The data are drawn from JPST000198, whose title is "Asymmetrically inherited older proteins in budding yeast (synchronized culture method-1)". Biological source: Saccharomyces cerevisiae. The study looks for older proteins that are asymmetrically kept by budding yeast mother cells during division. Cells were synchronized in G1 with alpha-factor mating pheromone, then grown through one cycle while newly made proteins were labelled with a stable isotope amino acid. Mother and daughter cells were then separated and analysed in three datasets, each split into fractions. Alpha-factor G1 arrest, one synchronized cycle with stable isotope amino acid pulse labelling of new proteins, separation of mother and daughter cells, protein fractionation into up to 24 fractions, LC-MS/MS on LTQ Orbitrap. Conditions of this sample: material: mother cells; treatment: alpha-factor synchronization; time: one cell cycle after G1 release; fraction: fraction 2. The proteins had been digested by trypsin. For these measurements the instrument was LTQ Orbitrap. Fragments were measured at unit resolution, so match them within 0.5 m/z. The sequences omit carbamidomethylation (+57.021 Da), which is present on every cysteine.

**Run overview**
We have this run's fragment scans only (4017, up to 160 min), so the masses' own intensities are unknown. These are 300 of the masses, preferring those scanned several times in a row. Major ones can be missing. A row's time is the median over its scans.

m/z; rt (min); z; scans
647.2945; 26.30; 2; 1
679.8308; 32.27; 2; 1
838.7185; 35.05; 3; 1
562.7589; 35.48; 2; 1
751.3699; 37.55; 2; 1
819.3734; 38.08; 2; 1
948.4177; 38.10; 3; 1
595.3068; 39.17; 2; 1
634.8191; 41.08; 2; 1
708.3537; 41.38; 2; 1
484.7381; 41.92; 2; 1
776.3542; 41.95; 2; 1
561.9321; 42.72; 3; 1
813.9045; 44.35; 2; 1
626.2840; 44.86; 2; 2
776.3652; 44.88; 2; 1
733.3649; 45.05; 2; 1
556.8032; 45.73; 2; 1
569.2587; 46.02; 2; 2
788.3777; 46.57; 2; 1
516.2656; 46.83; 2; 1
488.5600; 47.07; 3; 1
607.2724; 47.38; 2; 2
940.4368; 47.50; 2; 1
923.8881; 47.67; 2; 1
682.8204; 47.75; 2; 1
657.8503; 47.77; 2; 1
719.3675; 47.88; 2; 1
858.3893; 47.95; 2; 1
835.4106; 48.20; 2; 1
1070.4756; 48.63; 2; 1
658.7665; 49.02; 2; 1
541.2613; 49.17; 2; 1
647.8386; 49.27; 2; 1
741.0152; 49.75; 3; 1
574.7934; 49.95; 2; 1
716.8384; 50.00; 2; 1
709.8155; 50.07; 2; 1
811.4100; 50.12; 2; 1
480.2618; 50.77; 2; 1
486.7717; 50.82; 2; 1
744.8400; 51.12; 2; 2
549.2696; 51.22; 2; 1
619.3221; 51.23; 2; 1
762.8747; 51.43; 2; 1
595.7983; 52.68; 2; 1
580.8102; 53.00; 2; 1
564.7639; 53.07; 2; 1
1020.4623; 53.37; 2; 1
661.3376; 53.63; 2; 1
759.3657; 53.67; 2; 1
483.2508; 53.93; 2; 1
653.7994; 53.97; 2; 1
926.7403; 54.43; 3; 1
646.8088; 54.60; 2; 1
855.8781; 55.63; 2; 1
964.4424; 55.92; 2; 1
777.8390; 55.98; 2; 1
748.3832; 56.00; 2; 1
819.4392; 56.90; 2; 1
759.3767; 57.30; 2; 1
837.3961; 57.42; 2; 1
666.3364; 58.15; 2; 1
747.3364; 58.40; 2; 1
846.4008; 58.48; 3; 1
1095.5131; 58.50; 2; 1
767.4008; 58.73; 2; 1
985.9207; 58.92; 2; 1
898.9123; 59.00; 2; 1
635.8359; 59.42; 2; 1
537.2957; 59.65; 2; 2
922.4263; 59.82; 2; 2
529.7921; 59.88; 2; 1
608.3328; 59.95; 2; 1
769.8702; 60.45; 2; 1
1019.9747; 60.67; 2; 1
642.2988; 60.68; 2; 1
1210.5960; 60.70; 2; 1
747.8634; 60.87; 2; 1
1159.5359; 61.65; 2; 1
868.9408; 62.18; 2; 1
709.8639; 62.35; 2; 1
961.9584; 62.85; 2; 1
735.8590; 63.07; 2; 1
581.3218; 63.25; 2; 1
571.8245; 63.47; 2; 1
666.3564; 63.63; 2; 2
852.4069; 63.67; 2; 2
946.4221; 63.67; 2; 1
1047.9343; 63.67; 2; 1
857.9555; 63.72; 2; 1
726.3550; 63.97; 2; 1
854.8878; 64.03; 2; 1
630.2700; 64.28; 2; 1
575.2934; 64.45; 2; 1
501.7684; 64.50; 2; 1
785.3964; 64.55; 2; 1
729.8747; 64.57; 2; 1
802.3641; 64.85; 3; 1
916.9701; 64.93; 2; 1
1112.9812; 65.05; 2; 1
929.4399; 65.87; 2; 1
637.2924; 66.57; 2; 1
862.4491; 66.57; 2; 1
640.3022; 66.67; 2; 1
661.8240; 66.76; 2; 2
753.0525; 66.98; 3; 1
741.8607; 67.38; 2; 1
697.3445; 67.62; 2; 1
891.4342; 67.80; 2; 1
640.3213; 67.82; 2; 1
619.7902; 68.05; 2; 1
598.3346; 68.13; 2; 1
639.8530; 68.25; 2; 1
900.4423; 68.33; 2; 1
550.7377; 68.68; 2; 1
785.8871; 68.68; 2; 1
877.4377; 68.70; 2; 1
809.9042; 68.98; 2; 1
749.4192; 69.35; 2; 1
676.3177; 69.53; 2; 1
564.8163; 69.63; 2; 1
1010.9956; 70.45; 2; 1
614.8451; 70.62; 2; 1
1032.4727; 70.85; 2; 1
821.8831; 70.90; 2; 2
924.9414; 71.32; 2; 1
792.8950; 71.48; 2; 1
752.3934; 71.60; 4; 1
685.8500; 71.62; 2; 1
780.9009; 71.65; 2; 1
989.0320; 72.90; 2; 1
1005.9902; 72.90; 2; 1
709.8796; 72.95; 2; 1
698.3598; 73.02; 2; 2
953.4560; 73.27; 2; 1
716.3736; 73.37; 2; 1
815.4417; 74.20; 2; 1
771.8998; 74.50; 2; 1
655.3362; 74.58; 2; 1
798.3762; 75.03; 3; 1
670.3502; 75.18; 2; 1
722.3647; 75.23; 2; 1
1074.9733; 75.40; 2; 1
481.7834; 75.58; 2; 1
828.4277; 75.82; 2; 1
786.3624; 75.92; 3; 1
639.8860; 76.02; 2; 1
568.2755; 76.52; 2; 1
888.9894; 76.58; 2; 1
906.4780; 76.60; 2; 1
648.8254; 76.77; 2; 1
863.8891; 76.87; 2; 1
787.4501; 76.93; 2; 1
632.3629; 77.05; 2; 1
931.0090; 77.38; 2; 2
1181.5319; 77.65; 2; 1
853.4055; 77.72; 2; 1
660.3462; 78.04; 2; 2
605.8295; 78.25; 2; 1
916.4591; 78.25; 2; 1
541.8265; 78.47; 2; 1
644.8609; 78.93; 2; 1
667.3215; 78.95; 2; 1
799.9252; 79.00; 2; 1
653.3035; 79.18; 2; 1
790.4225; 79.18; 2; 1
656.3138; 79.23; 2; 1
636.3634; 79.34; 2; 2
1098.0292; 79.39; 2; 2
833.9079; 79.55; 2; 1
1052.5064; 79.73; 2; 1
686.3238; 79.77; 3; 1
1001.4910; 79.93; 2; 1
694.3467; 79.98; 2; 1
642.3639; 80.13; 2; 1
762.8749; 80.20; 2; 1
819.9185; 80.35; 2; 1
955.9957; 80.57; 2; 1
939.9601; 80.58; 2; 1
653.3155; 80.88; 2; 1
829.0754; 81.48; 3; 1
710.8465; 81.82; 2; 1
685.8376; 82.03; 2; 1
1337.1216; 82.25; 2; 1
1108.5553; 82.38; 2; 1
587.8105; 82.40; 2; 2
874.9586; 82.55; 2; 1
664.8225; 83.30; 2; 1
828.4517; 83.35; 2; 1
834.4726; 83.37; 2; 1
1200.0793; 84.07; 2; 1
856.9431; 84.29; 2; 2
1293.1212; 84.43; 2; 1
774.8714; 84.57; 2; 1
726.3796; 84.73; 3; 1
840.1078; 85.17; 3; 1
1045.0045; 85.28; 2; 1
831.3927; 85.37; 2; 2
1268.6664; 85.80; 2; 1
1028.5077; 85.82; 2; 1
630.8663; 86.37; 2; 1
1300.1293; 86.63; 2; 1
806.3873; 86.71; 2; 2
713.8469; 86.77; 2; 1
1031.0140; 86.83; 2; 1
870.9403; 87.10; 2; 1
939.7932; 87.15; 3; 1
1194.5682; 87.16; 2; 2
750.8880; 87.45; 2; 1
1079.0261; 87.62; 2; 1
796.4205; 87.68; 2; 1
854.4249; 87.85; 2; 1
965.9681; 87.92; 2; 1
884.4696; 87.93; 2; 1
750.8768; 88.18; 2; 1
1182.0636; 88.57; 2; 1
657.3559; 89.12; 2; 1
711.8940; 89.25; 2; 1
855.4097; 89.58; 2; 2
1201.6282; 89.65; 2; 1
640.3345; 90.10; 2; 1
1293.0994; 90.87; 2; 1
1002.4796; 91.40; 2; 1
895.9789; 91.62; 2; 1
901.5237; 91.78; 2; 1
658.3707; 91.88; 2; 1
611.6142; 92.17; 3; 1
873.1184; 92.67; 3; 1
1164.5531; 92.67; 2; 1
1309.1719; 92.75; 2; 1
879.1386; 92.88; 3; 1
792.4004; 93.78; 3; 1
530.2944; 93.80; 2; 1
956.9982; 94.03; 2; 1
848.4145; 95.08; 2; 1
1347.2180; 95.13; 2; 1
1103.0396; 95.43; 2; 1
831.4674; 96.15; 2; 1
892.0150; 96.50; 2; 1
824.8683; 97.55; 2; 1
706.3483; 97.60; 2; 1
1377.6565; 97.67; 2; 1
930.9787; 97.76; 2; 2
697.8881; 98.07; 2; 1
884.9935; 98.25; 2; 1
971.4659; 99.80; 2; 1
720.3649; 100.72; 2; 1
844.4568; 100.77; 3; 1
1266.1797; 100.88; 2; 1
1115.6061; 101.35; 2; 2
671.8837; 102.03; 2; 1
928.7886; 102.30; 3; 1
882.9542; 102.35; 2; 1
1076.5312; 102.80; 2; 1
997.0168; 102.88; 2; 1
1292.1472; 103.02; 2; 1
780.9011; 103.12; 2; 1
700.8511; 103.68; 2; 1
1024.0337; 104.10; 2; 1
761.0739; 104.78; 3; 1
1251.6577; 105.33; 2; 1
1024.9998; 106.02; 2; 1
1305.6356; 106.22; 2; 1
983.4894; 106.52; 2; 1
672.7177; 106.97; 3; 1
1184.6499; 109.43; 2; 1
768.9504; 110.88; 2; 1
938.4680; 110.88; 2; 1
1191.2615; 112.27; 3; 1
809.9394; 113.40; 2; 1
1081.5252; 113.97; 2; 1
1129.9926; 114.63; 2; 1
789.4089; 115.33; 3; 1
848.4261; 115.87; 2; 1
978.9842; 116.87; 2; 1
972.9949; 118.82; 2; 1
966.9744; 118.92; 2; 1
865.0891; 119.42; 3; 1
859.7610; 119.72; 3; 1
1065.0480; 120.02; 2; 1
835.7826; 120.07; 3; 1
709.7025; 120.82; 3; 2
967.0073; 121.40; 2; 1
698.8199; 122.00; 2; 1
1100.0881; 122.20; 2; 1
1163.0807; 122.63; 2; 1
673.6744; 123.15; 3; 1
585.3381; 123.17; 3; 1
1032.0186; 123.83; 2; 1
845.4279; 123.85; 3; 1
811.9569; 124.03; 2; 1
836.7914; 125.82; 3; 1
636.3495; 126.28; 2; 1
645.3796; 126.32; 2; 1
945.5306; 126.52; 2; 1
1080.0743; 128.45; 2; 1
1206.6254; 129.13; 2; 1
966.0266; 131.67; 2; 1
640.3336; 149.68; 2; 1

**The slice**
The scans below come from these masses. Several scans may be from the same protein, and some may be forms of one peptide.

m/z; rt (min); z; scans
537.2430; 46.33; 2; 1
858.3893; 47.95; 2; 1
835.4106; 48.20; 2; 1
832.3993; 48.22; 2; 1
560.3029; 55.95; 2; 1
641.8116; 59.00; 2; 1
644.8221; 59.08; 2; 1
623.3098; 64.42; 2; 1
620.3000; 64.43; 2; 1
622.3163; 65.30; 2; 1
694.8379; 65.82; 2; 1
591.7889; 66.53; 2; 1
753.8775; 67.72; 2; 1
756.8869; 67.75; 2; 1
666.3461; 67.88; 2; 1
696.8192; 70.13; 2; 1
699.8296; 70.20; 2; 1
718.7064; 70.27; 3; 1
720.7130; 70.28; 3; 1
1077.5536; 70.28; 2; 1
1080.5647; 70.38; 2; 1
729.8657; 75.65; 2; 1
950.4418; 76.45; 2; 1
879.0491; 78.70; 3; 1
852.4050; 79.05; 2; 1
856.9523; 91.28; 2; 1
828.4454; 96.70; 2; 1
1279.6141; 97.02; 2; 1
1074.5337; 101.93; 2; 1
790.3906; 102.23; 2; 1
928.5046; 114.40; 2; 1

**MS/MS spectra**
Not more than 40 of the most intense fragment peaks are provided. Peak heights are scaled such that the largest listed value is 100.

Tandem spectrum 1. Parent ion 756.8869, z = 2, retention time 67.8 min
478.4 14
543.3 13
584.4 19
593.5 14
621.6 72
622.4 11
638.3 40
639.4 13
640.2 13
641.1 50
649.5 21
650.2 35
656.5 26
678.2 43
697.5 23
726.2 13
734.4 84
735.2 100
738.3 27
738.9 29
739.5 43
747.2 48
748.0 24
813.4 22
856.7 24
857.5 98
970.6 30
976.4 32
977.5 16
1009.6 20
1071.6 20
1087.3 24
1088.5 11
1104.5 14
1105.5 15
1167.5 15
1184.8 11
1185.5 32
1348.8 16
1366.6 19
Assignments: [(857.5, "y7"), (650.2, "y11++"), (1185.5, "y10"), (970.6, "y8"), (656.5, "b6"), (697.5, "y6"), (1071.6, "y9"), (584.4, "y10-H2O++"), (593.5, "y10++ or y5-NH3"), (543.3, "b5")]
Candidate: DVINTICSENTLK[+6.0201]
Est. probability: 0.99

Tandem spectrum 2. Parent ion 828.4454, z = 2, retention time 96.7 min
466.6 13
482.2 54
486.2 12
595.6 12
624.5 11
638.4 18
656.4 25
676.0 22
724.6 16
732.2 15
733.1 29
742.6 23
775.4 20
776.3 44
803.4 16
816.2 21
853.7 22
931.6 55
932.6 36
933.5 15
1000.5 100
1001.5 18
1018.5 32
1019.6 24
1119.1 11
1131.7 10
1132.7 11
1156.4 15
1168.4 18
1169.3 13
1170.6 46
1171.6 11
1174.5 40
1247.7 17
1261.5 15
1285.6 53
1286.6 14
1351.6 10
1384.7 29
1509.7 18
Assignments: [(1000.5, "y8"), (482.2, "y4"), (1285.6, "y11"), (1170.6, "y10"), (1174.5, "b11"), (1384.7, "y12"), (656.4, "b7"), (742.6, "y13++"), (775.4, "a8"), (1001.5, "y8 M+1"), (638.4, "b7-H2O"), (803.4, "b8"), (1261.5, "b12"), (1286.6, "y11 M+1"), (486.2, "b5"), (1171.6, "y10 M+1")]
Candidate: TAVVDGIFEEISLEK[+6.0201]
Est. probability: 0.99

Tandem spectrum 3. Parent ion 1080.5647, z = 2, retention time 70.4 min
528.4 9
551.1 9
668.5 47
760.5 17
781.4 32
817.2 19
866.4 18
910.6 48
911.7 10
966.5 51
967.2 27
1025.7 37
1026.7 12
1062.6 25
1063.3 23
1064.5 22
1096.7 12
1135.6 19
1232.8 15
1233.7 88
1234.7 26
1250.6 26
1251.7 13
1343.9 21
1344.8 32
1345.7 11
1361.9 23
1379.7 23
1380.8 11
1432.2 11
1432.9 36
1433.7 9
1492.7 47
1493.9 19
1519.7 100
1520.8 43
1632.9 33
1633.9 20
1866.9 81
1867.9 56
Assignments: [(1519.7, "y14"), (1233.7, "y11"), (1866.9, "b18"), (1867.9, "b18 M+1"), (966.5, "y18++"), (910.6, "y8"), (668.5, "y6"), (1492.7, "b14"), (1520.8, "y14 M+1"), (1025.7, "y9"), (1432.9, "y13"), (1632.9, "y15"), (781.4, "y7"), (1250.6, "b12"), (1234.7, "y11 M+1"), (1361.9, "y12 or b13-H2O"), (1379.7, "b13"), (1633.9, "y15 M+1"), (1135.6, "b11"), (817.2, "y15++"), (866.4, "y16++"), (760.5, "y14++"), (1232.8, "b12-H2O"), (1251.7, "b12 M+1"), (1026.7, "y9 M+1"), (1096.7, "y10"), (1380.8, "b13 M+1"), (911.7, "y8 M+1"), (1433.7, "y13 M+1"), (528.4, "b5")]
Candidate: IDTVVISAQHADEISTADLR[+6.0201]
Est. probability: 0.99

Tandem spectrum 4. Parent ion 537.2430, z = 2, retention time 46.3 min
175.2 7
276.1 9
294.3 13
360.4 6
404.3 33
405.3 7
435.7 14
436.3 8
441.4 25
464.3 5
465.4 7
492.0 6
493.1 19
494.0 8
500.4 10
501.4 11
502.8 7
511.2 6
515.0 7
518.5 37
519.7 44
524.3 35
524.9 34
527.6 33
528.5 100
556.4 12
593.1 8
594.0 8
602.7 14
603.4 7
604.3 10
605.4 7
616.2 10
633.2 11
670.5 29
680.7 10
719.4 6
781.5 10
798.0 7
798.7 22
Assignments: [(528.5, "p-H2O++"), (404.3, "b3"), (670.5, "y5"), (441.4, "y3"), (294.3, "y2"), (556.4, "y4"), (633.2, "b5"), (616.2, "b5-NH3"), (781.5, "y6-NH3"), (500.4, "b4-H2O"), (276.1, "b2"), (405.3, "b3 M+1")]
Candidate: CDQNDFLR[+6.0201]
Est. probability: 0.99

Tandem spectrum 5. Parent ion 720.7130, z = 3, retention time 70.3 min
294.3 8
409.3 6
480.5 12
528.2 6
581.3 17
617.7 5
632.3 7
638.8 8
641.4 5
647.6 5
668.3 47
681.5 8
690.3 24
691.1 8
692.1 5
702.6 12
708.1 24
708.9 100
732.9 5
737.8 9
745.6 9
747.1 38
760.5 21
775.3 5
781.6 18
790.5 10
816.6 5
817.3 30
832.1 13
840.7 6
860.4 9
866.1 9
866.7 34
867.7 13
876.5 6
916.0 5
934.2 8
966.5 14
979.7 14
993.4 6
The same neutral mass as scan 3, at another charge and at about the same time. The peaks in common include scan 3's b5, y6, y14++, y15++, y16++ and y18++.
Assignments: [(668.3, "y6"), (747.1, "b14++"), (866.7, "y16++"), (817.3, "y15++"), (690.3, "b13++"), (708.1, "y13-H2O++"), (760.5, "y14++"), (781.6, "y7 or b15-H2O++"), (581.3, "y5"), (966.5, "y18++"), (832.1, "b16-H2O++"), (480.5, "y4"), (790.5, "b15++"), (681.5, "y12++ or b13-H2O++"), (934.2, "b18++"), (294.3, "y2"), (409.3, "y3"), (528.2, "b5"), (876.5, "b17++"), (641.4, "b6"), (916.0, "y17++")]
Candidate: IDTVVISAQHADEISTADLR[+6.0201]
Est. probability: 0.99

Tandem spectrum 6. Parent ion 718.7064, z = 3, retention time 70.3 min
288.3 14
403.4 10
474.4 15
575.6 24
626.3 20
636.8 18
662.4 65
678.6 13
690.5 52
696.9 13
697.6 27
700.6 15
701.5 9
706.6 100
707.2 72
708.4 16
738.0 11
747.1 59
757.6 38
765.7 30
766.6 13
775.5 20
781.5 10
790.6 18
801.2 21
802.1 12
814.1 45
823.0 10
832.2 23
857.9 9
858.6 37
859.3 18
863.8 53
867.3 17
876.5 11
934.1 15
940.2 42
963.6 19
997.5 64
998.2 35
Against scan 3, this peptide measures about 6.02 Da lighter. Shifted by that mass, divided by the ion's charge: scan 3's y6 to 662.4, y7 to 775.5, y14++ to 757.6, y15++ to 814.1, y16++ to 863.8.
Assignments: [(662.4, "y6"), (747.1, "b14++"), (863.8, "y16++"), (690.5, "b13++"), (814.1, "y15++"), (757.6, "y14++"), (575.6, "y5"), (832.2, "b16-H2O++"), (626.3, "b12++"), (775.5, "y7"), (963.6, "y18++"), (790.6, "b15++"), (934.1, "b18++"), (474.4, "y4"), (288.3, "y2"), (678.6, "y12++"), (876.5, "b17++"), (738.0, "b14-H2O++"), (781.5, "b8-H2O or b15-H2O++"), (403.4, "y3")]
Candidate: IDTVVISAQHADEISTADLR
Est. probability: 0.99

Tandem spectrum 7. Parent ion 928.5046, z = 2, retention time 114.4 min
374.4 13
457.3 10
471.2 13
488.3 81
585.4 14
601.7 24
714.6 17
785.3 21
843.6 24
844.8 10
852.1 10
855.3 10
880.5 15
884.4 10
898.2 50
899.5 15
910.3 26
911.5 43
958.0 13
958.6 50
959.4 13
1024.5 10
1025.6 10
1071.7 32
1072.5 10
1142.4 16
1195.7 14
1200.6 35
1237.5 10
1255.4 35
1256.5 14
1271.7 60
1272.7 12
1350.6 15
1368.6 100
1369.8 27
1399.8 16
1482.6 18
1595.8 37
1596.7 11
Assignments: [(1368.6, "b12"), (488.3, "y4"), (1271.7, "y11"), (958.6, "y8"), (1595.8, "b14"), (1200.6, "y10"), (1255.4, "b11"), (1071.7, "y9"), (1369.8, "b12 M+1"), (843.6, "y7"), (785.3, "b7"), (714.6, "y6"), (1142.4, "b10"), (1399.8, "y12"), (880.5, "b8-H2O"), (1350.6, "b12-H2O"), (1256.5, "b11 M+1"), (585.4, "b5"), (959.4, "y8 M+1"), (374.4, "y3"), (1272.7, "y11 M+1"), (1596.7, "b14 M+1"), (1072.5, "y9 M+1"), (457.3, "b4"), (1237.5, "b11-H2O")]
Candidate: ITELQAEIDELININK
Est. probability: 0.99

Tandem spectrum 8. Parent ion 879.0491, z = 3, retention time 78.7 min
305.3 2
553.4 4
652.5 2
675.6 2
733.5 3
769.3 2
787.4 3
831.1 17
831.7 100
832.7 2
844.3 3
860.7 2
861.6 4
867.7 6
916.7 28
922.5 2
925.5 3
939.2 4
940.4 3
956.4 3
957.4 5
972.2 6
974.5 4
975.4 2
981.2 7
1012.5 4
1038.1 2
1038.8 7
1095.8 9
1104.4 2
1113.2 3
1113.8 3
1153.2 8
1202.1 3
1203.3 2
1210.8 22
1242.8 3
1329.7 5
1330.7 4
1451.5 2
Assignments: [(831.7, "y13++"), (916.7, "y15++"), (1210.8, "y20++"), (1095.8, "y18++"), (1153.2, "y19++"), (981.2, "y16++"), (1038.8, "y17++"), (957.4, "b9-NH3"), (974.5, "b9"), (733.5, "y11++"), (956.4, "b9-H2O"), (844.3, "b8-NH3"), (305.3, "y3-H2O"), (975.4, "b9 M+1")]
Candidate: TNDDNDEGIPVDEYHFCQYLGK[+6.0201]
Est. probability: 0.90

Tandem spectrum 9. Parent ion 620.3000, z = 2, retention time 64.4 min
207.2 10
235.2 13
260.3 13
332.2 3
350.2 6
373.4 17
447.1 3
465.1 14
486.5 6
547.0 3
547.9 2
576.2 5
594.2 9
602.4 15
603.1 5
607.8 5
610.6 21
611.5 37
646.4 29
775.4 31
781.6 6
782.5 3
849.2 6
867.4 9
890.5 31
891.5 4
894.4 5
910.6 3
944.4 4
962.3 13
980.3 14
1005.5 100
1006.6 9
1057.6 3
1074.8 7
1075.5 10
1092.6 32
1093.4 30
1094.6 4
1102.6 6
Assignments: [(1005.5, "y8"), (611.5, "p-H2O++"), (1092.6, "y9"), (775.4, "y6"), (890.5, "y7"), (646.4, "y5"), (373.4, "y3"), (980.3, "b8"), (465.1, "b4"), (235.2, "b2"), (260.3, "y2"), (207.2, "a2"), (1075.5, "b9-H2O or y9-NH3"), (1006.6, "y8 M+1"), (867.4, "b7"), (594.2, "b5"), (350.2, "b3"), (849.2, "b7-H2O"), (486.5, "y4"), (576.2, "b5-H2O"), (891.5, "y7 M+1"), (547.0, "y9++"), (332.2, "b3-H2O"), (447.1, "b4-H2O")]
Candidate: FSDDECILIK
Est. probability: 0.99

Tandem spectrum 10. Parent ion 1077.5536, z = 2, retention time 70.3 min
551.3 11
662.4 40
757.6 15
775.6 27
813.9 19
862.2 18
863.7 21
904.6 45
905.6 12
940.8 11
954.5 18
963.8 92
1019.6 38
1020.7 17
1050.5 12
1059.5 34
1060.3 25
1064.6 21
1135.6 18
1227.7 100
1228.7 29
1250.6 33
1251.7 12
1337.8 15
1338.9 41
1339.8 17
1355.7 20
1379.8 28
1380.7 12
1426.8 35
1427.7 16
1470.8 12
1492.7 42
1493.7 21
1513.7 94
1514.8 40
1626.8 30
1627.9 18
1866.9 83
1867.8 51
Same neutral mass as scan 6, at another charge and at about the same time. Recurring here: that scan's y6, y7, y14++, y15++, y16++ and y18++.
Assignments: [(1227.7, "y11"), (1513.7, "y14"), (963.8, "y18++"), (1866.9, "b18"), (1867.8, "b18 M+1"), (904.6, "y8"), (1492.7, "b14"), (1514.8, "y14 M+1"), (662.4, "y6"), (1019.6, "y9"), (1426.8, "y13"), (1250.6, "b12"), (1626.8, "y15"), (1228.7, "y11 M+1"), (1379.8, "b13"), (775.6, "y7"), (1493.7, "b14 M+1"), (1064.6, "b10"), (863.7, "y16++"), (1355.7, "y12"), (813.9, "y15++"), (1135.6, "b11"), (1627.9, "y15 M+1"), (1020.7, "y9 M+1"), (1427.7, "y13 M+1"), (757.6, "y14++"), (1337.8, "y12-H2O"), (1251.7, "b12 M+1"), (1380.7, "b13 M+1"), (905.6, "y8 M+1")]
Candidate: IDTVVISAQHADEISTADLR
Est. probability: 0.99

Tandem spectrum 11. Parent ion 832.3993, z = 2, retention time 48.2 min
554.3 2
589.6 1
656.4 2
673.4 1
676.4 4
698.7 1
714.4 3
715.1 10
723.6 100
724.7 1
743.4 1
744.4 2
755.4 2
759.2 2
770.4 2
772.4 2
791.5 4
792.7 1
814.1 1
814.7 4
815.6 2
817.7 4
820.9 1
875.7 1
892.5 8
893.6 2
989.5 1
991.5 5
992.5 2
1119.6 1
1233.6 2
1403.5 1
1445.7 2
Assignments: [(723.6, "y13++"), (892.5, "y8"), (991.5, "y9"), (676.4, "y6"), (791.5, "y7"), (714.4, "y13-H2O++"), (755.4, "b7-NH3"), (893.6, "y8 M+1"), (759.2, "y14++"), (772.4, "b7"), (656.4, "b6-NH3"), (992.5, "y9 M+1"), (792.7, "y7 M+1")]
Candidate: FAPDNQVTDSSQLNK
Est. probability: 0.99

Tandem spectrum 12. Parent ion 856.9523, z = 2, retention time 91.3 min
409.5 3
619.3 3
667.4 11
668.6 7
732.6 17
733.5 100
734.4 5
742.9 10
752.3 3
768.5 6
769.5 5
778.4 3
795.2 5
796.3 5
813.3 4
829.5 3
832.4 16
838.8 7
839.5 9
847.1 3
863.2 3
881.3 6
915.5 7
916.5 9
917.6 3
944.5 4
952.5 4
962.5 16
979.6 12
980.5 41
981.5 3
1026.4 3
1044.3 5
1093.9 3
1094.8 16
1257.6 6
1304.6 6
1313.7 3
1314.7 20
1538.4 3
Assignments: [(733.5, "y6"), (980.5, "b9"), (1314.7, "y11"), (1094.8, "y9"), (832.4, "y7"), (962.5, "b9-H2O"), (979.6, "y8"), (742.9, "y13++"), (881.3, "b8"), (1257.6, "y10"), (1304.6, "b12"), (952.5, "a9"), (981.5, "b9 M+1")]
Candidate: VEGIGYDFVPQVLDR[+6.0201]
Est. probability: 0.99

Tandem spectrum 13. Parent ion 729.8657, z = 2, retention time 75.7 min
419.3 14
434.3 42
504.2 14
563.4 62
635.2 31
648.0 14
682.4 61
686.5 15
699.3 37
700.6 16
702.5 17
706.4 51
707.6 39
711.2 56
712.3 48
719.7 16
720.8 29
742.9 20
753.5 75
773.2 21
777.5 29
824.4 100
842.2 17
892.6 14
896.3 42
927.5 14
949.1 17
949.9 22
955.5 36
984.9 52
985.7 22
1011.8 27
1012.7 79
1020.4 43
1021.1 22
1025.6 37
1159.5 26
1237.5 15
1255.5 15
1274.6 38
Assignments: [(824.4, "y8"), (1012.7, "y10"), (753.5, "y7"), (682.4, "y6"), (706.4, "b7"), (1274.6, "y12"), (955.5, "y9"), (635.2, "b6"), (777.5, "b8"), (720.8, "p-H2O++"), (1159.5, "y11"), (419.3, "a4"), (504.2, "b5")]
Candidate: IADFGMAALETEGK[+6.0201]
Est. probability: 0.99

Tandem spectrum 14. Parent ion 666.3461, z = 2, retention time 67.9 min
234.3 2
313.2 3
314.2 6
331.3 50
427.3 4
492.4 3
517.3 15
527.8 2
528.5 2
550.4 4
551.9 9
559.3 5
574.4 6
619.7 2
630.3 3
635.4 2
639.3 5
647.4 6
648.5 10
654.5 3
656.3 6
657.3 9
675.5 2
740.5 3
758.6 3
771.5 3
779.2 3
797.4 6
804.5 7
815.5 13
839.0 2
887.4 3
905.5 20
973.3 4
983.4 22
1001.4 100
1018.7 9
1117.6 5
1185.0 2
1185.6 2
Assignments: [(1001.4, "b9"), (331.3, "y3"), (983.4, "b9-H2O"), (905.5, "y8"), (517.3, "y4"), (815.5, "b8"), (1018.7, "y9"), (804.5, "y7"), (797.4, "b8-H2O"), (574.4, "y5"), (1117.6, "y10"), (559.3, "y10++"), (639.3, "b6-H2O"), (427.3, "b4"), (887.4, "y8-H2O"), (740.5, "b7-H2O"), (313.2, "y3-H2O"), (234.3, "y2"), (1185.6, "b11")]
Candidate: DVVITETGWPSK
Est. probability: 0.99

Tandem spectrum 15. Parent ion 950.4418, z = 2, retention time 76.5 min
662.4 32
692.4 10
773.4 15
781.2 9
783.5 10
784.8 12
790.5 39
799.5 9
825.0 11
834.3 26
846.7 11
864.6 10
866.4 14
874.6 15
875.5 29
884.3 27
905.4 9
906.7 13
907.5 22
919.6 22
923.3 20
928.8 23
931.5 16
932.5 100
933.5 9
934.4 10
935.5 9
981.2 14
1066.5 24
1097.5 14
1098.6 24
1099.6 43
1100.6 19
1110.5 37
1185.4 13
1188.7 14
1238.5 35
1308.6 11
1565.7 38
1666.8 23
Assignments: [(1565.7, "b12"), (1238.5, "b9"), (662.4, "y6"), (1666.8, "b13"), (907.5, "y8-H2O"), (1185.4, "y10"), (783.5, "b12++")]
Candidate: YIDYCLFEK[+6.0201]PTETTN
Est. probability: 0.35
Close rivals: none of these (confidence 0.65)

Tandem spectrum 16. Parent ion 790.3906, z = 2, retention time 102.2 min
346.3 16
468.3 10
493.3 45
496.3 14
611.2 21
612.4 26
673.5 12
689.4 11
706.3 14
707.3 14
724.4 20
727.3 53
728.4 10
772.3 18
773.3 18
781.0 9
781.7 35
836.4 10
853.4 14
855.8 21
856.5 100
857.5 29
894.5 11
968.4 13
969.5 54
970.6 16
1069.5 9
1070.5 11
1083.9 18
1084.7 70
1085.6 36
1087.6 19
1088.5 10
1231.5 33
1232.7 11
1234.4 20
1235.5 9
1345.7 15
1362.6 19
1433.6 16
Assignments: [(856.5, "y7"), (1084.7, "y9"), (969.5, "y8"), (727.3, "y6"), (1085.6, "y9 M+1"), (781.7, "p-H2O++"), (1231.5, "y10"), (857.5, "y7 M+1"), (612.4, "y5"), (611.2, "b5"), (724.4, "b6"), (970.6, "y8 M+1"), (1345.7, "y11"), (853.4, "b7"), (496.3, "b4"), (706.3, "b6-H2O"), (968.4, "b8"), (673.5, "y11++"), (728.4, "y6 M+1"), (836.4, "b7-NH3"), (468.3, "a4")]
Candidate: FSNFDIEDLFQAK[+6.0201]
Est. probability: 0.99

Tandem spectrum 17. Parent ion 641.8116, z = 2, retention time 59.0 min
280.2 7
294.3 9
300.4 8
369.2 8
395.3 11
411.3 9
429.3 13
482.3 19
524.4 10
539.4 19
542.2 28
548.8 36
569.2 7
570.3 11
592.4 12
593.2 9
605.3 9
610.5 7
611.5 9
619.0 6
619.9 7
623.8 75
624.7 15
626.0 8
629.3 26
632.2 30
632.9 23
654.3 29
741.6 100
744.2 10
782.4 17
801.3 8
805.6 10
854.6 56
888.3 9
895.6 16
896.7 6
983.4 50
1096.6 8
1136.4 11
Assignments: [(741.6, "y7"), (854.6, "y8"), (983.4, "y9"), (548.8, "y10++"), (654.3, "y6"), (542.2, "b5"), (629.3, "b6"), (539.4, "y5"), (482.3, "y4"), (429.3, "b4"), (395.3, "y3"), (1136.4, "b11"), (744.2, "b7"), (524.4, "b5-H2O"), (294.3, "y2"), (888.3, "b9"), (411.3, "b4-H2O"), (1096.6, "y10"), (801.3, "b8"), (300.4, "b3")]
Candidate: GEIELSDGSTFK
Est. probability: 0.99

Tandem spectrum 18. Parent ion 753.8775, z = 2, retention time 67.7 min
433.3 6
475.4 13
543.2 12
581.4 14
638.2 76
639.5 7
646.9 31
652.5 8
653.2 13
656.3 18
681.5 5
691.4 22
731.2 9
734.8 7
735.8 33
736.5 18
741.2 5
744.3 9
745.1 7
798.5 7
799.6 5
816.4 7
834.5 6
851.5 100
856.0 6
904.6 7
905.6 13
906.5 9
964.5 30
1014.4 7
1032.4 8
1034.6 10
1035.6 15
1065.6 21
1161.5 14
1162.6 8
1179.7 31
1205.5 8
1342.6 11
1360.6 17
Compared with scan 1, the neutral mass is about 6.02 Da lighter. Recurring here: that scan's b5 and b6. Moved by the same mass: that scan's y6 to 691.4, y7 to 851.5, y8 to 964.5, y9 to 1065.6, y10 to 1179.7.
Assignments: [(851.5, "y7"), (1179.7, "y10"), (646.9, "y11++"), (964.5, "y8"), (691.4, "y6"), (1065.6, "y9"), (656.3, "b6"), (1360.6, "b12"), (581.4, "y10-H2O++"), (1161.5, "y10-H2O"), (475.4, "y4"), (543.2, "b5"), (1342.6, "b12-H2O"), (1162.6, "y10-H2O M+1"), (1032.4, "b9"), (1014.4, "b9-H2O"), (798.5, "b7-H2O"), (816.4, "b7"), (834.5, "y7-NH3")]
Candidate: DVINTICSENTLK
Est. probability: 0.99

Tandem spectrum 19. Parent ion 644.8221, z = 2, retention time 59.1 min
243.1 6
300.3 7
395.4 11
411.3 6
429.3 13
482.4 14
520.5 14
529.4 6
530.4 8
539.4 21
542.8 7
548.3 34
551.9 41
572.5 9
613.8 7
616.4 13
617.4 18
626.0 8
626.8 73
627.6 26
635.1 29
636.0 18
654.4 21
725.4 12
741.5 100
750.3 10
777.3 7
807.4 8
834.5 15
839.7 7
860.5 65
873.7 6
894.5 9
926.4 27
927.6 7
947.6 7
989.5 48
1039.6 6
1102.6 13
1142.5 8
Against scan 17, the neutral mass is about 6.02 Da heavier. Shared peaks include scan 17's b4. Moved by the same mass, divided by the ion's charge: scan 17's y8 to 860.5, y9 to 989.5, y10 to 1102.6, y10++ to 551.9.
Assignments: [(860.5, "y8"), (989.5, "y9"), (551.9, "y10++"), (1102.6, "y10"), (616.4, "y11++"), (429.3, "b4"), (542.8, "y10-H2O++"), (411.3, "b4-H2O")]
Candidate: GEIELSDGSTFK[+6.0201]
Est. probability: 0.99

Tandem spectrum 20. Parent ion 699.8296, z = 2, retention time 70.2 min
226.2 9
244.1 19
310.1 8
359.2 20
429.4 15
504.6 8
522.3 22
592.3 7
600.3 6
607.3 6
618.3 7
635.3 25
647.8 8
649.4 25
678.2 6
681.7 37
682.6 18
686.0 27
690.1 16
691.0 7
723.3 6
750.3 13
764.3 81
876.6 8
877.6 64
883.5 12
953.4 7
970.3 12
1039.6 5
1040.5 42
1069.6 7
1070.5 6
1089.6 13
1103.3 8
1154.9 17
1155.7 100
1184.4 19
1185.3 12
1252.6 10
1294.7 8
Assignments: [(1155.7, "y9"), (764.3, "y6"), (877.6, "y7"), (1040.5, "y8"), (649.4, "y5"), (635.3, "b5"), (522.3, "b4"), (359.2, "b3"), (244.1, "b2"), (429.4, "y3"), (750.3, "b6"), (970.3, "b8"), (226.2, "b2-H2O"), (618.3, "b5-NH3"), (953.4, "b8-NH3"), (592.3, "y4"), (607.3, "a5")]
Candidate: NEDYIDGYLYK[+6.0201]
Est. probability: 0.99

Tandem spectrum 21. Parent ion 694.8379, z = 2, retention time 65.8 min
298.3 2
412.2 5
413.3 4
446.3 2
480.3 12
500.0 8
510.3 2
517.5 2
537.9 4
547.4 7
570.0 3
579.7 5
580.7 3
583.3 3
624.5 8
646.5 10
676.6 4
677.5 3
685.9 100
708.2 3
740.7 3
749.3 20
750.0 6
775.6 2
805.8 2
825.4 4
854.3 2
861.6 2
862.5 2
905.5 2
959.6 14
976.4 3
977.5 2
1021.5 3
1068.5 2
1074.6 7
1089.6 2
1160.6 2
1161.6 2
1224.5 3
Assignments: [(685.9, "p-H2O++"), (959.6, "y9"), (480.3, "y9++"), (646.5, "y6"), (547.4, "y5"), (1074.6, "y10"), (412.2, "b3-H2O"), (537.9, "y10++"), (825.4, "b7-NH3"), (1224.5, "b11-H2O"), (775.6, "y7"), (510.3, "b4-NH3"), (446.3, "y4"), (298.3, "b2-NH3")]
Candidate: QWDPSEVTLADK
Est. probability: 0.99

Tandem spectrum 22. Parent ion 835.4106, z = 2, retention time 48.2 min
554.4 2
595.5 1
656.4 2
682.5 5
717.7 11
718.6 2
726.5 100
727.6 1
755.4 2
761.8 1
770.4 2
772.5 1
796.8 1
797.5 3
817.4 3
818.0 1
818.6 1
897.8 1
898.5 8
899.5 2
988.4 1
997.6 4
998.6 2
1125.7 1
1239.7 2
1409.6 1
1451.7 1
Relative to scan 11, the neutral mass is about 6.02 Da heavier. Shared peaks include scan 11's b7. Shifted by that mass, divided by the ion's charge: scan 11's y6 to 682.5, y7 to 797.5, y8 to 898.5, y9 to 997.6, y13++ to 726.5.
Assignments: [(726.5, "y13++"), (717.7, "y13-H2O++"), (898.5, "y8"), (682.5, "y6"), (997.6, "y9"), (797.5, "y7"), (1239.7, "y11"), (755.4, "b7-NH3"), (998.6, "y9 M+1"), (899.5, "y8 M+1"), (656.4, "b6-NH3"), (772.5, "b7")]
Candidate: FAPDNQVTDSSQLNK[+6.0201]
Est. probability: 0.99

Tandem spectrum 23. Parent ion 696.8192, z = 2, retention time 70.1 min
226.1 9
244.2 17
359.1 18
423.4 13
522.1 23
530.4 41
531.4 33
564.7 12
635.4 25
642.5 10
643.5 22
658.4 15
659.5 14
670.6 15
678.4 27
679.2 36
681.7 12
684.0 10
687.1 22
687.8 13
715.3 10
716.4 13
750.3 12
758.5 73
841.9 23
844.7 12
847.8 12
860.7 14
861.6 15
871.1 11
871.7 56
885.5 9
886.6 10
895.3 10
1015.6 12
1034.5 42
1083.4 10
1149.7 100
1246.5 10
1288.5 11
Relative to scan 20, the neutral mass is about 6.02 Da lighter. Shared peaks include that scan's b2, b3, b4, b5 and b6. Shifted by that mass: that scan's y3 to 423.4, y5 to 643.5, y6 to 758.5, y7 to 871.7, y8 to 1034.5.
Assignments: [(1149.7, "y9"), (758.5, "y6"), (871.7, "y7"), (1034.5, "y8"), (635.4, "b5"), (522.1, "b4"), (643.5, "y5"), (359.1, "b3"), (244.2, "b2"), (423.4, "y3"), (687.8, "p-H2O++"), (750.3, "b6"), (1246.5, "b10"), (1083.4, "b9"), (226.1, "b2-H2O")]
Candidate: NEDYIDGYLYK
Est. probability: 0.99

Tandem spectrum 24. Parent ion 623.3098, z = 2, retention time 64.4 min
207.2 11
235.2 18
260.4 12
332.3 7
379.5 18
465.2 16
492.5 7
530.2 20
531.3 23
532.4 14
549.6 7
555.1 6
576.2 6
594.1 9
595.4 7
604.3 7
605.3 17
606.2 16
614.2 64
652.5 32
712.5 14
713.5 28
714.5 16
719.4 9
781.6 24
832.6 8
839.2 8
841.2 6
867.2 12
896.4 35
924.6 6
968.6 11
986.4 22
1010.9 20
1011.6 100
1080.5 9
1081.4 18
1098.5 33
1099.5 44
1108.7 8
Relative to scan 9, the neutral mass is about 6.02 Da heavier. The peaks in common include scan 9's b2, b4, b5 and b7. Moved by the same mass: scan 9's y3 to 379.5, y4 to 492.5, y5 to 652.5, y6 to 781.6, y7 to 896.4.
Assignments: [(1011.6, "y8"), (614.2, "p-H2O++"), (896.4, "y7"), (1098.5, "y9"), (652.5, "y5"), (781.6, "y6"), (379.5, "y3"), (235.2, "b2"), (465.2, "b4"), (867.2, "b7"), (207.2, "a2"), (594.1, "b5"), (1080.5, "y9-H2O"), (332.3, "b3-H2O"), (492.5, "y4"), (576.2, "b5-H2O")]
Candidate: FSDDECILIK[+6.0201]
Est. probability: 0.99

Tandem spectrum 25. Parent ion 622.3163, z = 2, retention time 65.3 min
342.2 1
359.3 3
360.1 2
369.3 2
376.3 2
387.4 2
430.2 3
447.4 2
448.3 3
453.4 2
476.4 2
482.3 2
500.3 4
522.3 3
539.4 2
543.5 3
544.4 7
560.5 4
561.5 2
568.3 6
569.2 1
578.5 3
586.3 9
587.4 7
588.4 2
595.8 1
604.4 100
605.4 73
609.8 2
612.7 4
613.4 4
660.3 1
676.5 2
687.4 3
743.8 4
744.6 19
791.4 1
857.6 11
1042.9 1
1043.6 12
Assignments: [(744.6, "y6"), (1043.6, "y9"), (857.6, "y7"), (500.3, "b5"), (613.4, "p-H2O++"), (687.4, "y5"), (359.3, "a4"), (522.3, "y9++"), (482.3, "b5-H2O"), (369.3, "b4-H2O"), (387.4, "b4"), (539.4, "b6-H2O")]
Candidate: SIGEIGLDYDR[+6.0201]
Est. probability: 0.99

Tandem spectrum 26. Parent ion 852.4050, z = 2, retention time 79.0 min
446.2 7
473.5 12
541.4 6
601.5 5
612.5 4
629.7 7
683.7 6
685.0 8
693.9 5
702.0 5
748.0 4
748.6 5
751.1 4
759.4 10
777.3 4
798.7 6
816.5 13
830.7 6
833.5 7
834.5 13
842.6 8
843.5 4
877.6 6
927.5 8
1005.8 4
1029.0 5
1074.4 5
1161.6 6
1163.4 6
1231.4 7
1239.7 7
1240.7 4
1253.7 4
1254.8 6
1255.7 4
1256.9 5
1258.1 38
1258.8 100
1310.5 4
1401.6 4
Assignments: [(473.5, "y4"), (1239.7, "y10"), (877.6, "y7"), (748.6, "y6"), (702.0, "y11++"), (601.5, "y5"), (1401.6, "b12"), (1240.7, "y10 M+1"), (1005.8, "y8")]
Candidate: DVSYSFQEFQGIQR
Est. probability: 0.90

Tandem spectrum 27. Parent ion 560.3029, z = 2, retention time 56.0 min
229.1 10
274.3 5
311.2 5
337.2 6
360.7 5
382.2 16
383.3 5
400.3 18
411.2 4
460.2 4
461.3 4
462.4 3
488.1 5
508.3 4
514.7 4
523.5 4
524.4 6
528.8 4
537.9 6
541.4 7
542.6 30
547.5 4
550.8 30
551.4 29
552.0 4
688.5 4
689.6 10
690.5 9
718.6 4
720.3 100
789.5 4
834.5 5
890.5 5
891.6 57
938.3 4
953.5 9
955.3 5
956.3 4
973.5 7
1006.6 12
Assignments: [(720.3, "y6"), (891.6, "y8"), (551.4, "p-H2O++"), (400.3, "b4"), (382.2, "b4-H2O"), (1006.6, "y9"), (229.1, "b2"), (360.7, "y6++"), (834.5, "y7"), (508.3, "y4")]
Candidate: IDGNPDELIK[+6.0201]
Est. probability: 0.99

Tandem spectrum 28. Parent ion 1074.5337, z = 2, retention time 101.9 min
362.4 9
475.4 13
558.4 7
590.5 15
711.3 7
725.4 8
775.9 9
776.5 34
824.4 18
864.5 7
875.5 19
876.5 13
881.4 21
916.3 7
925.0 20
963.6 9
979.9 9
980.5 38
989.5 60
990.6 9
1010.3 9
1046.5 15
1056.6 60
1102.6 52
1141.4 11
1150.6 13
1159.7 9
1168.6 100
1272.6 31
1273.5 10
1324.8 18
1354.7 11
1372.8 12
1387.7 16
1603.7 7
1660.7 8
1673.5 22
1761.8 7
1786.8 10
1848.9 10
Assignments: [(989.5, "y9"), (1102.6, "y10"), (776.5, "y7"), (1272.6, "y12"), (881.4, "y17++"), (925.0, "y18++"), (875.5, "y8"), (1387.7, "y13"), (1046.5, "b10"), (590.5, "y6"), (475.4, "y5"), (1372.8, "b13"), (1141.4, "b11-H2O"), (1354.7, "b13-H2O"), (1786.8, "b16"), (1848.9, "y18"), (1273.5, "y12 M+1"), (362.4, "y4"), (1159.7, "b11"), (990.6, "y9 M+1"), (1660.7, "y16"), (1761.8, "y17"), (1603.7, "y15")]
Candidate: WLSTGSEDGIINVWDIGTGK
Est. probability: 0.99

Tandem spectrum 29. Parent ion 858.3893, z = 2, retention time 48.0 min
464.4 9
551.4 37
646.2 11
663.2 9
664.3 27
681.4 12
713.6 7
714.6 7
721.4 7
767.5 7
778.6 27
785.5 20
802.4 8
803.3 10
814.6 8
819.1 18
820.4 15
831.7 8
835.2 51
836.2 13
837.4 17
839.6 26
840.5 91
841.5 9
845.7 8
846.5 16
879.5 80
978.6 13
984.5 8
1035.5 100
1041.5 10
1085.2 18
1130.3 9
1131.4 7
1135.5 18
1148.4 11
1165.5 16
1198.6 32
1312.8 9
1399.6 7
Assignments: [(1035.5, "y10"), (879.5, "y8"), (551.4, "y5"), (1198.6, "y11"), (778.6, "y7"), (664.3, "y6 or b6-NH3"), (837.4, "b8"), (1165.5, "b11"), (820.4, "b8-NH3"), (978.6, "y9"), (681.4, "b6"), (1148.4, "b11-NH3"), (663.2, "b6-H2O"), (1312.8, "y12"), (464.4, "y4"), (721.4, "b7-NH3"), (1399.6, "y13")]
Candidate: SNDSNYGVTNISTTDK
Est. probability: 0.99

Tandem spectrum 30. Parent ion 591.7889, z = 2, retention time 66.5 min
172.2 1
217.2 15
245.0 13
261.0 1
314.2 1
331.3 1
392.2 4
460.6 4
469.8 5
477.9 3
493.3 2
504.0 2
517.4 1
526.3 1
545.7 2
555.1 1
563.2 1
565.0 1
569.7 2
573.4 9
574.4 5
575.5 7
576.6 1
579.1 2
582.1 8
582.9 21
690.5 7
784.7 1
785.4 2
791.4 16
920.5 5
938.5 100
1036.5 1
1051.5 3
Assignments: [(938.5, "y8"), (582.9, "p-H2O++"), (791.4, "y7"), (217.2, "a2"), (245.0, "b2"), (690.5, "y6"), (575.5, "y5"), (469.8, "y8++"), (920.5, "y8-H2O"), (392.2, "b3"), (1051.5, "y9"), (493.3, "b4"), (1036.5, "b9"), (331.3, "y3"), (576.6, "y5 M+1")]
Candidate: MIFTDDELAK
Est. probability: 0.99

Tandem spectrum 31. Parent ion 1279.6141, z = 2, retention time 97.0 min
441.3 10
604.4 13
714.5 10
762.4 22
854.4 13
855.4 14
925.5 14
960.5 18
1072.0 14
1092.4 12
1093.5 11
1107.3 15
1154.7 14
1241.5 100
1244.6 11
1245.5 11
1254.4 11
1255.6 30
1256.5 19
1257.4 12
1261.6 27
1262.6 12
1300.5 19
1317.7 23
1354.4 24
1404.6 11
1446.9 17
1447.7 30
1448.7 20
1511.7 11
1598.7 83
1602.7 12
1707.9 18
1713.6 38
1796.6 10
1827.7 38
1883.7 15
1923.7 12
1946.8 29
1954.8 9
Assignments: no assignments
Candidate: no confident match

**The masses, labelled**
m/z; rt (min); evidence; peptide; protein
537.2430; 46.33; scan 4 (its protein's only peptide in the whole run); CDQNDFLR[+6.0201]; DIM1 (rests on one peptide)
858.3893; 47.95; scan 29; SNDSNYGVTNISTTDK; RTT103
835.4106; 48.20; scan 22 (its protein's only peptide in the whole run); FAPDNQVTDSSQLNK[+6.0201]; SIR3 (rests on one peptide)
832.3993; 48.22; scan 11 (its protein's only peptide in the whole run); FAPDNQVTDSSQLNK; SIR3 (rests on one peptide)
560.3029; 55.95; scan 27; IDGNPDELIK[+6.0201]; PRE5
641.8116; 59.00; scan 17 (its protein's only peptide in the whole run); GEIELSDGSTFK; NUP192 (rests on one peptide)
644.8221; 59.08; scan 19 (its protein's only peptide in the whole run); GEIELSDGSTFK[+6.0201]; NUP192 (rests on one peptide)
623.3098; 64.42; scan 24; FSDDECILIK[+6.0201]; TCP1
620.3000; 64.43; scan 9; FSDDECILIK; TCP1
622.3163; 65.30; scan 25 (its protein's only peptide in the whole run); SIGEIGLDYDR[+6.0201]; YBL055C (rests on one peptide)
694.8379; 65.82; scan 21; QWDPSEVTLADK; ZRT1
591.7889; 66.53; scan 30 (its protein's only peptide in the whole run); MIFTDDELAK; SPB1 (rests on one peptide)
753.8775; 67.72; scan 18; DVINTICSENTLK; HOG1
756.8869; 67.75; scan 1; DVINTICSENTLK[+6.0201]; HOG1
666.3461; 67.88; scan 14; DVVITETGWPSK; SCW10
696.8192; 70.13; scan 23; NEDYIDGYLYK; SPT5
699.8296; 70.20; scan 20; NEDYIDGYLYK[+6.0201]; SPT5
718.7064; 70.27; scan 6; IDTVVISAQHADEISTADLR; SAM2
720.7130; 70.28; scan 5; IDTVVISAQHADEISTADLR[+6.0201]; SAM2
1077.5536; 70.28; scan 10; IDTVVISAQHADEISTADLR; SAM2
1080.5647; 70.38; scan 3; IDTVVISAQHADEISTADLR[+6.0201]; SAM2
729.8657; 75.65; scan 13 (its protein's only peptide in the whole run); IADFGMAALETEGK[+6.0201]; GIN4 (rests on one peptide)
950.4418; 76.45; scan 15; YIDYCLFEK[+6.0201]PTETTN (only a guess); ALG9, if the peptide is right
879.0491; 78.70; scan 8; TNDDNDEGIPVDEYHFCQYLGK[+6.0201]; EXG1
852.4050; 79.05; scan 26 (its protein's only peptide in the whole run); DVSYSFQEFQGIQR; PEP12 (rests on one peptide)
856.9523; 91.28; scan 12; VEGIGYDFVPQVLDR[+6.0201]; CYS4
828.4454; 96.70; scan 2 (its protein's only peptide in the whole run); TAVVDGIFEEISLEK[+6.0201]; TSA2 (rests on one peptide)
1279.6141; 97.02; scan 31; unlabelled; -
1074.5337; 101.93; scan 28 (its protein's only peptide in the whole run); WLSTGSEDGIINVWDIGTGK; TAF5 (rests on one peptide)
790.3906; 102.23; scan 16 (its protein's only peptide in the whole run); FSNFDIEDLFQAK[+6.0201]; PSP2 (rests on one peptide)
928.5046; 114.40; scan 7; ITELQAEIDELININK; GYP5